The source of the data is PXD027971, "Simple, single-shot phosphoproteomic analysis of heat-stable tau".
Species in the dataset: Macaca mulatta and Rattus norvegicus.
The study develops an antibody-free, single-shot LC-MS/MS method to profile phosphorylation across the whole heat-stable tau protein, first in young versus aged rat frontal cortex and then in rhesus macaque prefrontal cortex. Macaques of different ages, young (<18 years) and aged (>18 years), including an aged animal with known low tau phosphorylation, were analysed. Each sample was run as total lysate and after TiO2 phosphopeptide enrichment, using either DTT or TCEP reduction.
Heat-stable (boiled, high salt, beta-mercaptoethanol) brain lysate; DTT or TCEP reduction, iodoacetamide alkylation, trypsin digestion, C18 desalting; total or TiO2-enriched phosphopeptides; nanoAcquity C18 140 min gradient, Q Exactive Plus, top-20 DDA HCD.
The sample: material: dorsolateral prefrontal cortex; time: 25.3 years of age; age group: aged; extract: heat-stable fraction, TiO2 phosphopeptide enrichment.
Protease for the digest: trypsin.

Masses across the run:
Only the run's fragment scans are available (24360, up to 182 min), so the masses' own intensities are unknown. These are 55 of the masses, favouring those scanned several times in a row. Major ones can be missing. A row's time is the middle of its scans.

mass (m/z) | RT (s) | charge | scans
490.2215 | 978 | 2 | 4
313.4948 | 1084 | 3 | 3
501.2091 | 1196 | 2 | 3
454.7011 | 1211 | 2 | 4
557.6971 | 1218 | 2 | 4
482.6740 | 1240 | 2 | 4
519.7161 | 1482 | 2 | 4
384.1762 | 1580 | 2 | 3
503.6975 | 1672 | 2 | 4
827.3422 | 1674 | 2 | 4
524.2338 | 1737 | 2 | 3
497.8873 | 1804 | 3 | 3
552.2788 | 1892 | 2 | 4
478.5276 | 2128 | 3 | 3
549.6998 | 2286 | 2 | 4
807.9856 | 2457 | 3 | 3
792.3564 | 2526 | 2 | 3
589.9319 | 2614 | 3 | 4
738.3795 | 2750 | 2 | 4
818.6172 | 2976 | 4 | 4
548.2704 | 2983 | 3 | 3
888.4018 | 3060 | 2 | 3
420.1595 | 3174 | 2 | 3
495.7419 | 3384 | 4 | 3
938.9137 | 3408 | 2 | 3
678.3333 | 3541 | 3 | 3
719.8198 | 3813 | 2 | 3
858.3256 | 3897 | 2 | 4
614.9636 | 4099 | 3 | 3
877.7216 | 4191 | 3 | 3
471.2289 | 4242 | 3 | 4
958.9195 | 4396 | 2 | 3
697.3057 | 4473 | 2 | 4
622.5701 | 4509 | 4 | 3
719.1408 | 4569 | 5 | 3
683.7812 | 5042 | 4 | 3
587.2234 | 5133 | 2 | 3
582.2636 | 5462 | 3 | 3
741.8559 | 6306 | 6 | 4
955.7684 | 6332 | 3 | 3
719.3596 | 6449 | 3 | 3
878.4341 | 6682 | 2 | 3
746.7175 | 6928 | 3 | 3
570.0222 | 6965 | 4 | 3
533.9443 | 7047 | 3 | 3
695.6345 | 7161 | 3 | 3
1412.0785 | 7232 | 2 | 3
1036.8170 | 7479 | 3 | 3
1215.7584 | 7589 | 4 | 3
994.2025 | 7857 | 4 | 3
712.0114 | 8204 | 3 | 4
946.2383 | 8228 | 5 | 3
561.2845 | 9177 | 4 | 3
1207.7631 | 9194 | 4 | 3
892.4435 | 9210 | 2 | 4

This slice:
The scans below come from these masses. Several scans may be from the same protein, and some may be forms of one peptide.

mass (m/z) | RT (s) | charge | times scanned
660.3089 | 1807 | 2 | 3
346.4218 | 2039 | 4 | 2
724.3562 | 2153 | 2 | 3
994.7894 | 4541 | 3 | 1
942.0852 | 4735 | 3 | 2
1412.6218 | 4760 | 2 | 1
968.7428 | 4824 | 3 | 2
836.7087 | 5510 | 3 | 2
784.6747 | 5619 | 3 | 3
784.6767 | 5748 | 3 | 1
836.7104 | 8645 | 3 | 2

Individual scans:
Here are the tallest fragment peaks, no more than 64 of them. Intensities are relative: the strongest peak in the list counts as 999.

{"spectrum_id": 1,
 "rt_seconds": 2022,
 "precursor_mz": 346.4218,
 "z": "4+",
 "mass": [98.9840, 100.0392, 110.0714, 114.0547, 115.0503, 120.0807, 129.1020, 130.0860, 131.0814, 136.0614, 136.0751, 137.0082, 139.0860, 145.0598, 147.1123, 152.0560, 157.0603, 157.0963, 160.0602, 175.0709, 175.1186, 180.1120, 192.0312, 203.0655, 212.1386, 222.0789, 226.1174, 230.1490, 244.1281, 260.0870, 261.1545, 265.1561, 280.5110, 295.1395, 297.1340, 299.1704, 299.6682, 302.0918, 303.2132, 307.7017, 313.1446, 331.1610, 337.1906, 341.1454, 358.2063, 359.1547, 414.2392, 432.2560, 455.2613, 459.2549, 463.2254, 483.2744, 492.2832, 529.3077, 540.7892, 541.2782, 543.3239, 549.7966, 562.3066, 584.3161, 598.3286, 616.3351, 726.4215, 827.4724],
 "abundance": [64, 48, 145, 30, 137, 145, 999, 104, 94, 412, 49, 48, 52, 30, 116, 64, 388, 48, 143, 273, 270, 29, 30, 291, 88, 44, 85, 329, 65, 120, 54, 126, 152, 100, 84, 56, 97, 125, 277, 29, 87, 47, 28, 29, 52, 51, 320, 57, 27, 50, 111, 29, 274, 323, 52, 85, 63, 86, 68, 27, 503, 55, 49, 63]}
Labelled peaks: y5-H3PO4 at 598.3286, y4 at 529.3077, y2 at 303.2132, y9-H3PO4++ at 492.2832, y1 at 175.1186, y4++ at 265.1561, int. SDG at 260.0870, y7++ at 463.2254, y5-H3PO4++ at 299.6682, y10-H3PO4++ at 549.7966, y9++ at 541.2782, y7-H3PO4 at 827.4724, y3 at 432.2560, b4 at 359.1547, y6-H3PO4 at 726.4215, a4 at 331.1610, b4-H2O at 341.1454
Possible identities:
1) VSDGVTKS(ph)PEKR (98%)
Protein: Microtubule-associated protein (EGK_04746, G7N8T0)

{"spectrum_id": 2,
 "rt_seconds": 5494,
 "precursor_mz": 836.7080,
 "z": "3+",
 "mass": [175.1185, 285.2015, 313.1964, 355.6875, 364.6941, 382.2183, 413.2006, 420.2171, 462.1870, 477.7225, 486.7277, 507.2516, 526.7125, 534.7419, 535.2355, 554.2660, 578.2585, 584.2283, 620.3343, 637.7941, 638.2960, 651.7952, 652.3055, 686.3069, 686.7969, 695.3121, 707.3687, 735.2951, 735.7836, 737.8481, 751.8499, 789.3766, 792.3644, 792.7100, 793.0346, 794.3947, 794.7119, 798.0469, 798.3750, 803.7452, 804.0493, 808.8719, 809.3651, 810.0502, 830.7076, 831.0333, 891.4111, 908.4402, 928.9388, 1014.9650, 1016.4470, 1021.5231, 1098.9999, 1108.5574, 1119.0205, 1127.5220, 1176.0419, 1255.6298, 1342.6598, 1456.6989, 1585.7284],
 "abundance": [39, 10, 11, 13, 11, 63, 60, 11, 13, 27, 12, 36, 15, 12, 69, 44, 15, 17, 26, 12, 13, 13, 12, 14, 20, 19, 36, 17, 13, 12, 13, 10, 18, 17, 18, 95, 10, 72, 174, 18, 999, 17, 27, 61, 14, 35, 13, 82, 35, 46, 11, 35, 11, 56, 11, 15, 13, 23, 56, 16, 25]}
Labelled peaks: precursor-H3PO4+++ at 804.0493, y8 at 794.3947, y9 at 908.4402, b4-H3PO4 at 382.2183, b8-H3PO4++ at 413.2006, y11 at 1108.5574, y13 at 1342.6598, y19++ at 1014.9650, b6-H3PO4 at 554.2660, y1 at 175.1185, y7 at 707.3687, y5 at 507.2516, y10 at 1021.5231, y17++ at 928.9388, precursor-NH3+++ at 831.0333, b9-H3PO4++ at 477.7225, y6 at 620.3343, y15 at 1585.7284, y12 at 1255.6298, b13-H3PO4++ at 695.3121, b13-H2O++ at 735.2951, b15-H3PO4++ at 808.8719, y14 at 1456.6989, b9++ at 526.7125, y22-H3PO4++ at 1127.5220, b11-H3PO4++ at 578.2585, precursor-H2O+++ at 830.7076, b12-H3PO4++ at 651.7952, b13-NH3++ at 735.7836, b8++ at 462.1870, b7-H3PO4++ at 355.6875, y9-NH3 at 891.4111, b14-H3PO4++ at 751.8499, b10-H3PO4++ at 534.7419, y21-H3PO4++ at 1098.9999, b3 at 313.1964, y4 at 420.2171, a3 at 285.2015
Possible identities:
1) RGVS(ph)GDRDENSFSLNSSLSSSAR (99%)
Protein: Microtubule-associated protein (EGK_04746, G7N8T0)

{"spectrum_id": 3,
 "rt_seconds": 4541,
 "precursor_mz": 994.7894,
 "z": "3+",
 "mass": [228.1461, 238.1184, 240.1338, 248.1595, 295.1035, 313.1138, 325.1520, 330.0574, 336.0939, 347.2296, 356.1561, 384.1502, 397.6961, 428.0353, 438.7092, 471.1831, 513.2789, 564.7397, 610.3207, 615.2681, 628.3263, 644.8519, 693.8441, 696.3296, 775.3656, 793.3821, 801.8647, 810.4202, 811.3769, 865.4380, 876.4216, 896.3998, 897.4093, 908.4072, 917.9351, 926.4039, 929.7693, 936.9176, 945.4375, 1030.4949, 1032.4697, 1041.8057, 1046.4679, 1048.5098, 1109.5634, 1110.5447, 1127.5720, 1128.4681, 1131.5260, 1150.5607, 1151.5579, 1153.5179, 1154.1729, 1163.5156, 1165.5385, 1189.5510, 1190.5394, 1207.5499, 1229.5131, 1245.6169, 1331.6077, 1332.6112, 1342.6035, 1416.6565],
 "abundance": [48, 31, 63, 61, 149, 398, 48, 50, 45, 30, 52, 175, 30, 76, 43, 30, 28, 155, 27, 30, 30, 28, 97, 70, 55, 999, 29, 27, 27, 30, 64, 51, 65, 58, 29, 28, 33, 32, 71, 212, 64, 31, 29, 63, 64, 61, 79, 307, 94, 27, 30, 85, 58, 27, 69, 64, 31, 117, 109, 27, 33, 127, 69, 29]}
Labelled peaks: y7 at 793.3821, y10 at 1128.4681, y10-H3PO4 at 1030.4949, y10++ at 564.7397, b12-H2O at 1207.5499, y11 at 1229.5131, y11-H3PO4 at 1131.5260, b12-H3PO4 at 1127.5720, y6 at 696.3296, y12 at 1342.6035, b18++ at 876.4216, b9-H2O at 908.4072, y7-H2O at 775.3656, b2 at 228.1461, int. PGT(ph) at 336.0939, y8-H3PO4++ at 438.7092, y11++ at 615.2681, b19-H2O++ at 917.9351, b9 at 926.4039, b17-NH3++ at 811.3769, y23-H2O++ at 1163.5156
Possible identities:
1) RAGKS(ph)GTSTPTTPGSTAITPGT(ph)PPSYSSR via the M+2 peak (30%)
2) RAGKSGTST(ph)PTTPGSTAITPGT(ph)PPSYSSR via the M+2 peak (20%)
3) RAGKSGT(ph)STPTTPGSTAITPGT(ph)PPSYSSR via the M+2 peak (15%)
4) RAGKSGTS(ph)TPTTPGSTAITPGT(ph)PPSYSSR via the M+2 peak (15%)
5) other (20%)
Protein: Microtubule-associated protein (EGK_04746, G7N8T0)

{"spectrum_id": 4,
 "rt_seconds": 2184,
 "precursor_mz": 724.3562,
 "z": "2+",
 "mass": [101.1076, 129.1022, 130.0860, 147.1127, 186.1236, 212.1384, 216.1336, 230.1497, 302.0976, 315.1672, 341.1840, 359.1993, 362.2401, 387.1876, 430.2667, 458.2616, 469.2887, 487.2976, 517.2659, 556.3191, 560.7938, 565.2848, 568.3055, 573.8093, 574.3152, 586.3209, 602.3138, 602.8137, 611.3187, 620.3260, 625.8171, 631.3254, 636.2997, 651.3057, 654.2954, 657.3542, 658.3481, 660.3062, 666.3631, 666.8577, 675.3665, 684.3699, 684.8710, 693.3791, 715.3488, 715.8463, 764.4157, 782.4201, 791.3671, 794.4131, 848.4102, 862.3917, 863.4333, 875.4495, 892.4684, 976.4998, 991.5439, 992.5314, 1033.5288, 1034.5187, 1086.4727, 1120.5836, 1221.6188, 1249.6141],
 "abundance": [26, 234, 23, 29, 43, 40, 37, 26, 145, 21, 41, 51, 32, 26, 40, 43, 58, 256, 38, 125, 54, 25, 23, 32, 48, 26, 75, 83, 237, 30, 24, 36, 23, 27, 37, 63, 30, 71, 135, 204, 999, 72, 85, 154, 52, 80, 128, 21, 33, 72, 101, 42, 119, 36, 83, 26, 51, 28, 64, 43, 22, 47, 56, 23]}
Labelled peaks: precursor-H3PO4++ at 675.3665, y4 at 487.2976, y11-H3PO4++ at 611.3187, y1-H2O at 129.1022, y6-H3PO4 at 693.3791, y7-H3PO4 at 764.4157, y5-H3PO4 at 556.3191, b8-H3PO4 at 863.4333, y8-H3PO4 at 892.4684, b11-H3PO4++ 13C at 602.8137, precursor-NH3++ at 715.8463, b11-H3PO4++ at 602.3138, b7 at 794.4131, y11++ at 660.3062, b6 at 657.3542, y4-H2O at 469.2887, y11-H3PO4 at 1221.6188, y10-H3PO4++ at 560.7938, precursor-H2O++ at 715.3488, y9-H3PO4 at 991.5439, y10-H3PO4 at 1120.5836, b4 at 458.2616, y7 at 862.3917, b3-H2O at 341.1840, b2-H2O at 212.1384, a4 at 430.2667, y5 at 654.2954, y6 at 791.3671, y1 at 147.1127, b11++ at 651.3057, a1 at 101.1076, b2 at 230.1497, b5 at 586.3209, y1-NH3 at 130.0860, b5-H2O at 568.3055
Possible identities:
1) KTEVQAHS(ph)PSRK (98%)
Protein: Microtubule-associated protein (EGK_04746, G7N8T0)

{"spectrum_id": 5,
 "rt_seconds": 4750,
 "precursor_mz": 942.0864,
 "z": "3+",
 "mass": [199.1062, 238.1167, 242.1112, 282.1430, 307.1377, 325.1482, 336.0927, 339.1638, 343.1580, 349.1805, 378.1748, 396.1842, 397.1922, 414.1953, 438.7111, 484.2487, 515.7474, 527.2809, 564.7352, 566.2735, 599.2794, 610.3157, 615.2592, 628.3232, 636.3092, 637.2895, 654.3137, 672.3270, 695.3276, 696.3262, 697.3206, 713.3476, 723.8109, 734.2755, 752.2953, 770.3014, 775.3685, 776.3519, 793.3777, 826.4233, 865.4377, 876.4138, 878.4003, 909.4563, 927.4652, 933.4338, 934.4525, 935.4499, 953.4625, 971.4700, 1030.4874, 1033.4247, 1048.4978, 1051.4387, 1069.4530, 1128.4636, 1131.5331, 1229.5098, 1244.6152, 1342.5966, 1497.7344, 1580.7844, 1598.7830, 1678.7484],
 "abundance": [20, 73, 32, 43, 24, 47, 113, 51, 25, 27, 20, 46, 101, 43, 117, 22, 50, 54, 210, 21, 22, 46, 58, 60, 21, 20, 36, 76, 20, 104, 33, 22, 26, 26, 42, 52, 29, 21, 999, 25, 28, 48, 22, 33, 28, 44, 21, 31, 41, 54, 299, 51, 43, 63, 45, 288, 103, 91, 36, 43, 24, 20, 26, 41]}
Labelled peaks: y7 at 793.3777, y10-H3PO4 at 1030.4874, y10 at 1128.4636, y10++ at 564.7352, y8-H3PO4++ at 438.7111, int. PGT(ph) at 336.0927, y6 at 696.3262, y11-H3PO4 at 1131.5331, y7++ at 397.1922, y11 at 1229.5098, b8-H3PO4 at 672.3270, b11-H2O at 1051.4387, y11++ at 615.2592, int. PGSTAI at 527.2809, b11-H3PO4 at 971.4700, b8 at 770.3014, y10-H3PO4++ at 515.7474, y8-H3PO4 at 876.4138, b11 at 1069.4530, y9-H3PO4 at 933.4338, int. PGSTA at 414.1953, int. PPS at 282.1430, y12 at 1342.5966, b8-H2O at 752.2953, b18-H2O at 1678.7484, y12-H3PO4 at 1244.6152, int. PGS at 242.1112, y7-H2O at 775.3685, y3 at 349.1805, b18-H3PO4 at 1598.7830, int. TPGS at 343.1580, b17-H3PO4 at 1497.7344, y17++ at 878.4003, b6-H3PO4 at 484.2487, y5 at 599.2794, y7-NH3 at 776.3519, y11-H3PO4++ at 566.2735, int. TP at 199.1062
Possible identities:
1) AGKS(ph)GTSTPTTPGSTAITPGT(ph)PPSYSSR (35%)
2) AGKSGTST(ph)PTTPGSTAITPGT(ph)PPSYSSR (20%)
3) AGKSGT(ph)STPTTPGSTAITPGT(ph)PPSYSSR (20%)
4) AGKSGTS(ph)TPTTPGSTAITPGT(ph)PPSYSSR (10%)
Protein: Microtubule-associated protein (EGK_04746, G7N8T0)

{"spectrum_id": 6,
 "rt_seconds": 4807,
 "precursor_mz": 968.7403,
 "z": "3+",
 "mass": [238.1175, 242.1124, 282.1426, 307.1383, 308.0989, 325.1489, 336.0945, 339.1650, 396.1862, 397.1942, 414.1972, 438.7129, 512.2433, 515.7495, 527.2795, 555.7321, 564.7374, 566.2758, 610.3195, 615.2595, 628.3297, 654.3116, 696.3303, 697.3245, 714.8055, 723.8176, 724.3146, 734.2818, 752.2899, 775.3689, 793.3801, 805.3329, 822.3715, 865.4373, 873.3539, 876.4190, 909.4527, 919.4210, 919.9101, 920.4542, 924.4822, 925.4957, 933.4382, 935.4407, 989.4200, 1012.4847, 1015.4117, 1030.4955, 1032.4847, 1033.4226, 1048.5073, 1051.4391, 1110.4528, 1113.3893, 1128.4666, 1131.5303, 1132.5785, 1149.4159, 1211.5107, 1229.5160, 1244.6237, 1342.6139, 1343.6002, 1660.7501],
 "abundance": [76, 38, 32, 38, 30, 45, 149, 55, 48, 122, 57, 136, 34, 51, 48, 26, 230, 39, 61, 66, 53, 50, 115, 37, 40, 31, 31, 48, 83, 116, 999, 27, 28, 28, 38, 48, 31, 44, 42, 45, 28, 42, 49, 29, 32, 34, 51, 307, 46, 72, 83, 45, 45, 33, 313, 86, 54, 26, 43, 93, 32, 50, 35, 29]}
Labelled peaks: y7 at 793.3801, y10 at 1128.4666, y10-H3PO4 at 1030.4955, y10++ at 564.7374, int. T(ph)PG at 336.0945, y8-H3PO4++ at 438.7129, y7++ at 397.1942, y7-H2O at 775.3689, y6 at 696.3303, y11 at 1229.5160, y11-H3PO4 at 1131.5303, b8-H2O at 752.2899, y11++ at 615.2595, int. PGSTA at 414.1972, y10-H3PO4++ at 515.7495, y9-H3PO4 at 933.4382, int. PGSTAI at 527.2795, y8-H3PO4 at 876.4190, b11-H3PO4 at 1051.4391, y10-H2O at 1110.4528, y11-H2O at 1211.5107, y18-H3PO4++ at 919.9101, y11-H3PO4++ at 566.2758, int. PGS at 242.1124, y4 at 512.2433, y12-H3PO4 at 1244.6237, int. PPS at 282.1426, y10-H2O++ at 555.7321, b11 at 1149.4159
Possible identities:
1) AGKSGTST(ph)PTT(ph)PGSTAITPGT(ph)PPSYSSR (15%)
2) AGKS(ph)GTSTPTT(ph)PGSTAITPGT(ph)PPSYSSR (15%)
3) AGKSGTS(ph)T(ph)PTTPGSTAITPGT(ph)PPSYSSR (15%)
4) AGKS(ph)GTST(ph)PTTPGSTAITPGT(ph)PPSYSSR (15%)
5) other (40%)
Protein: Microtubule-associated protein (EGK_04746, G7N8T0), if the peptide is right

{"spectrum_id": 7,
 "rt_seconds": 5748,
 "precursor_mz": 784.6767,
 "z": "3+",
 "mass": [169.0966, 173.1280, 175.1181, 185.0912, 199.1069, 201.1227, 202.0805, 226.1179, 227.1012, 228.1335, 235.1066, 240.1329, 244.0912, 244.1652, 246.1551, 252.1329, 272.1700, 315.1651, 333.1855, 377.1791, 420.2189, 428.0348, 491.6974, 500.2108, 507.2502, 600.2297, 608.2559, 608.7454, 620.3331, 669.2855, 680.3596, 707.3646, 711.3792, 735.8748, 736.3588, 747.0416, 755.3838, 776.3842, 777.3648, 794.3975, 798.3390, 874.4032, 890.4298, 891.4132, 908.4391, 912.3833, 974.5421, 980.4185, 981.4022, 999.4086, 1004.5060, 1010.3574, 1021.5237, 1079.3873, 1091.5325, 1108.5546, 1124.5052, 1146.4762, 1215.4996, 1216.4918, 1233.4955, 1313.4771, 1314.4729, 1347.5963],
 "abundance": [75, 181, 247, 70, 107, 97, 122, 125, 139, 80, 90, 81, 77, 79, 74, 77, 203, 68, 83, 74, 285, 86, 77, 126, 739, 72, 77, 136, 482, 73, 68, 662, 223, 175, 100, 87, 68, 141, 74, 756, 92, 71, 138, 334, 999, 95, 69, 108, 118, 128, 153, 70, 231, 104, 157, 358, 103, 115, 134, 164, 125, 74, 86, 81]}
Compared with scan 2, this peptide measures about 156.09 Da lighter. The peaks in common include scan 2's y4, y5, y6, y7, y8, y9, y10 and y11.
Labelled peaks: y9 at 908.4391, y8 at 794.3975, y5 at 507.2502, y7 at 707.3646, y6 at 620.3331, y11 at 1108.5546, y9-NH3 at 891.4132, y4 at 420.2189, y1 at 175.1181, y10 at 1021.5237, int. SL-CO at 173.1280, y11-NH3 at 1091.5325, y10-NH3 at 1004.5060, y8-H2O at 776.3842, y9-H2O at 890.4298, b10-H3PO4 at 999.4086, b10-H3PO4++ at 500.2108, b3-H3PO4 at 226.1179, int. NS at 202.0805, b11-H3PO4 at 1146.4762, int. SL at 201.1227, b9-H3PO4 at 912.3833, b8-H3PO4 at 798.3390, int. SF at 235.1066, b12-H2O 13C at 1314.4729, y3 at 333.1855, int. LN at 228.1335, int. EN at 244.0912, b12-H2O at 1313.4771, y2 at 246.1551, y8-NH3 at 777.3648, b7-H3PO4 at 669.2855, b9 at 1010.3574, int. SLN at 315.1651
Possible identities:
1) GVS(ph)GDRDENSFSLNSSLSSSAR (99%)
Protein: Microtubule-associated protein (EGK_04746, G7N8T0)

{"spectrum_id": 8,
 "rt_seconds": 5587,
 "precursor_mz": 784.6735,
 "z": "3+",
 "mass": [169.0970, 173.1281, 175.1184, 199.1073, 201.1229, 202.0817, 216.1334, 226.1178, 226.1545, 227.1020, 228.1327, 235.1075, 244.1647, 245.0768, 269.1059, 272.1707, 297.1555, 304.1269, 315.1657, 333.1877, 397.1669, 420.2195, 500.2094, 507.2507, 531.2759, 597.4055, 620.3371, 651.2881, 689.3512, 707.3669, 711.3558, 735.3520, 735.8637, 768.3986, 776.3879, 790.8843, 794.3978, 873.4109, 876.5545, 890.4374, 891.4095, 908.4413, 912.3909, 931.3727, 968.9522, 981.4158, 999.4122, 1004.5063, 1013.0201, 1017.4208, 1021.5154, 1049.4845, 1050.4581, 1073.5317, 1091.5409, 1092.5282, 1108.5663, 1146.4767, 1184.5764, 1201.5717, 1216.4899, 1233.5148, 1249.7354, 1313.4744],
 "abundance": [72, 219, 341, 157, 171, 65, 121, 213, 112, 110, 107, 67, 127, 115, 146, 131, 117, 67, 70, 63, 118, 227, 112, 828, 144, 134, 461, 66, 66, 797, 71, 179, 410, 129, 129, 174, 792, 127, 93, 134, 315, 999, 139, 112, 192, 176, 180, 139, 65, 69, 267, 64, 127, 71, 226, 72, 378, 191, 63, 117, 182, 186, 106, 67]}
Same precursor as scan 7, but 3 min earlier. Recurring here: that scan's y3, y4, y5, y6, y7, y8, y9 and y11.
Labelled peaks: y9 at 908.4413, y5 at 507.2507, y7 at 707.3669, y8 at 794.3978, y6 at 620.3371, y11 at 1108.5663, y1 at 175.1184, y9-NH3 at 891.4095, y4 at 420.2195, int. SL-CO at 173.1281, b3-H3PO4 at 226.1178, b11-H3PO4 at 1146.4767, b12-H3PO4 at 1233.5148, b10-H3PO4 at 999.4122, int. SL at 201.1229, y10-NH3 at 1004.5063, y9-H2O at 890.4374, y8-H2O at 776.3879, int. SLN-H2O at 297.1555, int. DE at 245.0768, b10-H3PO4++ at 500.2094, int. LN at 228.1327, int. SLN at 315.1657, b12-H2O at 1313.4744, int. SF at 235.1075, y7-H2O at 689.3512, int. NS at 202.0817, y3 at 333.1877
Possible identities:
1) GVS(ph)GDRDENSFSLNSSLSSSAR (95%)
2) GVSGDRDENS(ph)FSLNSSLSSSAR (5%)
Protein: Microtubule-associated protein (EGK_04746, G7N8T0)

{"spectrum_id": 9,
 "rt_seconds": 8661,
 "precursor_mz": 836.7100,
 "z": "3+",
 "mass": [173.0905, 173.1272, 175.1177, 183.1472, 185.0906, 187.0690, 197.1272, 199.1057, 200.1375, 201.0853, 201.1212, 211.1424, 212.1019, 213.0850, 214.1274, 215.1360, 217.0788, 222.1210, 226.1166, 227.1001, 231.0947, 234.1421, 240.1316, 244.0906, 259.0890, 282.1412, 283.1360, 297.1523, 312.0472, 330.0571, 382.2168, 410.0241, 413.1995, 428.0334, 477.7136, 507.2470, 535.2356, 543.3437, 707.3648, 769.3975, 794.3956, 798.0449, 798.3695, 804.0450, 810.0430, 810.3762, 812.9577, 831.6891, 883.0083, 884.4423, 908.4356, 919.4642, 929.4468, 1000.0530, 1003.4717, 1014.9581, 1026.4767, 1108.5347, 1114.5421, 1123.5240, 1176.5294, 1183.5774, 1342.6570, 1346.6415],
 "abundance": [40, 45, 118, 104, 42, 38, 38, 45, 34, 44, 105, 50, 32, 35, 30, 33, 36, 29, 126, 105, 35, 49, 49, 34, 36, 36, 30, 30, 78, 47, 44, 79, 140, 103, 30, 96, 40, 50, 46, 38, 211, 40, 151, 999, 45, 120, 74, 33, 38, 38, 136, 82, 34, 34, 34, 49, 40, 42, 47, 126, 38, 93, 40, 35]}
Same precursor as scan 2, but 53 min later. The peaks in common include scan 2's y1, y5, y7, y8, y9, y13 and y19++.
Labelled peaks: precursor-H3PO4+++ at 804.0450, y8 at 794.3956, b8-H3PO4++ at 413.1995, y9 at 908.4356, y1 at 175.1177, int. SL at 201.1212, y5 at 507.2470, y19++ at 1014.9581, y7 at 707.3648, int. SL-CO at 173.1272, b4-H3PO4 at 382.2168, y13 at 1342.6570, int. EN at 244.0906, b9-H3PO4++ at 477.7136, b2 at 214.1274
Possible identities:
1) RGVS(ph)GDRDENSFSLNSSLSSSAR (99%)
Protein: Microtubule-associated protein (EGK_04746, G7N8T0)

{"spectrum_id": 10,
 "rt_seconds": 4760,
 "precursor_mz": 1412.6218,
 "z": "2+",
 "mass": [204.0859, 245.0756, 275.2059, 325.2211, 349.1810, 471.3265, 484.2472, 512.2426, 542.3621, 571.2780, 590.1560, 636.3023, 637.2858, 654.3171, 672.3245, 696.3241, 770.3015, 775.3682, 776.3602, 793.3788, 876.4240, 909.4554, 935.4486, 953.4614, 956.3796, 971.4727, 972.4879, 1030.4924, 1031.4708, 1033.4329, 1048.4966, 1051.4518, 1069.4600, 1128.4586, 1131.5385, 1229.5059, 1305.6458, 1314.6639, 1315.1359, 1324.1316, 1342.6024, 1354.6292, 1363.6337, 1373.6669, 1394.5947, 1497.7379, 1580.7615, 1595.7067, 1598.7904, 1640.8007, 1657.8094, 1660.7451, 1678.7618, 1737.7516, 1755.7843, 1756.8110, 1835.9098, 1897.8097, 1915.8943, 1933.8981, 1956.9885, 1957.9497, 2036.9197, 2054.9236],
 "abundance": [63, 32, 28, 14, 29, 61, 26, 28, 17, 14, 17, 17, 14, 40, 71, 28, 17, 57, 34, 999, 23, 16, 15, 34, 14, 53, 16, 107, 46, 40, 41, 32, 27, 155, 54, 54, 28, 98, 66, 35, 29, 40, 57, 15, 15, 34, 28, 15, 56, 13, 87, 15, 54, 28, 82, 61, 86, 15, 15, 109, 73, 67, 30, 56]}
Labelled peaks: y7 at 793.3788, y10 at 1128.4586, b21-H3PO4 at 1933.8981, y10-H3PO4 at 1030.4924, y17-H3PO4 at 1657.8094, y17 at 1755.7843, b8-H3PO4 at 672.3245, y7-H2O at 775.3682, precursor-H3PO4++ at 1363.6337, y20 at 2054.9236, b18-H3PO4 at 1598.7904, y11 at 1229.5059, b18-H2O at 1678.7618, y11-H3PO4 at 1131.5385, b11-H3PO4 at 971.4727, b17-H3PO4 at 1497.7379, y7-NH3 at 776.3602, b11-H2O at 1051.4518, y20-H2O at 2036.9197, y12 at 1342.6024, y3 at 349.1810, y6 at 696.3241, y4 at 512.2426, y17-H2O at 1737.7516, b11 at 1069.4600, b6-H2O at 484.2472, y8-H3PO4 at 876.4240, b8 at 770.3015, b17 at 1595.7067, y8-H2O at 956.3796, b7-H2O at 571.2780
Possible identities:
1) AGKSGTST(ph)PTTPGSTAITPGT(ph)PPSYSSR (40%)
2) AGKS(ph)GTSTPTTPGSTAITPGT(ph)PPSYSSR (25%)
3) AGKSGTS(ph)TPTTPGSTAITPGT(ph)PPSYSSR (15%)
4) AGKSGT(ph)STPTTPGSTAITPGT(ph)PPSYSSR (10%)
Protein: Microtubule-associated protein (EGK_04746, G7N8T0)

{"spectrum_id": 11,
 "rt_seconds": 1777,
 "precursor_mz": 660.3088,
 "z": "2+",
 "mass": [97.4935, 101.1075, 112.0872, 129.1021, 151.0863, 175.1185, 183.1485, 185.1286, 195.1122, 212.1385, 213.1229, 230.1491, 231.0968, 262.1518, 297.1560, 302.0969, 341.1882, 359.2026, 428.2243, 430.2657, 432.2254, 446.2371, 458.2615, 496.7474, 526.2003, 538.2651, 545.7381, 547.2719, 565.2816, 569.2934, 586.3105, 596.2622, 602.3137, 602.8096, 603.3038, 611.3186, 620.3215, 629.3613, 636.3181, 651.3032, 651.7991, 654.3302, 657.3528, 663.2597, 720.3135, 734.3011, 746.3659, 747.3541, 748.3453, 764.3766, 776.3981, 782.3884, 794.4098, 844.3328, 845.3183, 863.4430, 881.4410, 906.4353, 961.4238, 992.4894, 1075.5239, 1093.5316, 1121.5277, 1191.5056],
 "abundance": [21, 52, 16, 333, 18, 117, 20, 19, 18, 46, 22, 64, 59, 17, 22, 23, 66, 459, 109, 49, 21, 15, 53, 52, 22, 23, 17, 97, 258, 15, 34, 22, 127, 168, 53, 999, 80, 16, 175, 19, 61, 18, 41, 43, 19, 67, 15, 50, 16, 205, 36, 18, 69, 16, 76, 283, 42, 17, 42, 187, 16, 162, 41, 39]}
Against scan 4, the neutral mass is about 128.09 Da lighter. Recurring here: that scan's b2, b4, b5, b6 and b7. Shifted by that mass, divided by the ion's charge: that scan's y4 to 359.2026 (y3 here), y5 to 526.2003 (y4 here), y6 to 663.2597 (y5 here), y7 to 734.3011 (y6 here), y11++ to 596.2622 (y10++ here).
Labelled peaks: precursor-H3PO4++ at 611.3186, y3 at 359.2026, b8-H3PO4 at 863.4430, y5-H3PO4 at 565.2816, y7-H3PO4 at 764.3766, y9-H3PO4 at 992.4894, y6-H3PO4 at 636.3181, y10-H3PO4 at 1093.5316, y1 at 175.1185, y4-H3PO4 at 428.2243, y10-H3PO4++ at 547.2719, y7-NH3 at 845.3183, b7 at 794.4098, y6 at 734.3011, b3-H2O at 341.1882, b2 at 230.1491, precursor-NH3++ at 651.7991, int. TE at 231.0968, b4 at 458.2615, y9-H3PO4++ at 496.7474, a1 at 101.1075, a4 at 430.2657, b2-H2O at 212.1385, y5 at 663.2597, b8 at 961.4238, b6 at 657.3528, y10 at 1191.5056, b7-H2O at 776.3981, b5 at 586.3105, y4 at 526.2003, b2-NH3 at 213.1229, y10++ at 596.2622, b8-H3PO4++ at 432.2254, precursor-H2O++ at 651.3032, y2 at 262.1518, y9++ at 545.7381, y7-H2O at 844.3328, immonium R-NH3 at 112.0872, a6 at 629.3613, b5-NH3 at 569.2934
Possible identities:
1) KTEVQAHS(ph)PSR (95%)
Protein: Microtubule-associated protein (EGK_04746, G7N8T0)

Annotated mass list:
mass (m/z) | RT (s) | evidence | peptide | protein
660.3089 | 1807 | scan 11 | KTEVQAHS(ph)PSR | Microtubule-associated protein (G7N8T0)
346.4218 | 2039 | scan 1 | VSDGVTKS(ph)PEKR | Microtubule-associated protein (G7N8T0)
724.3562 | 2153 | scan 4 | KTEVQAHS(ph)PSRK | Microtubule-associated protein (G7N8T0)
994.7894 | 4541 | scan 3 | RAGKS(ph)GTSTPTTPGSTAITPGT(ph)PPSYSSR via the M+2 peak (site uncertain) | Microtubule-associated protein (G7N8T0)
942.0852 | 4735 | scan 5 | AGKS(ph)GTSTPTTPGSTAITPGT(ph)PPSYSSR (site uncertain) | Microtubule-associated protein (G7N8T0)
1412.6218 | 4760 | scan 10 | AGKSGTST(ph)PTTPGSTAITPGT(ph)PPSYSSR (site uncertain) | Microtubule-associated protein (G7N8T0)
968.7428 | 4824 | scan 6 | AGKSGTST(ph)PTT(ph)PGSTAITPGT(ph)PPSYSSR (only a guess) | Microtubule-associated protein (G7N8T0), if the peptide is right
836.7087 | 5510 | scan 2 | RGVS(ph)GDRDENSFSLNSSLSSSAR | Microtubule-associated protein (G7N8T0)
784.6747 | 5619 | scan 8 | GVS(ph)GDRDENSFSLNSSLSSSAR (site uncertain) | Microtubule-associated protein (G7N8T0)
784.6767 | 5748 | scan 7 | GVS(ph)GDRDENSFSLNSSLSSSAR | Microtubule-associated protein (G7N8T0)
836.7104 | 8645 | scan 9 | RGVS(ph)GDRDENSFSLNSSLSSSAR | Microtubule-associated protein (G7N8T0)

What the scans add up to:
- Scans 1, 2, 3, 4, 5, 7, 8, 9, 10 and 11: 7 peptides of Microtubule-associated protein (EGK_04746, G7N8T0). These scans cover residues 1473-1484, 1527-1538, 1552-1574 and 1584-1612 of its 1827 residues. Scan 6 may belong here too.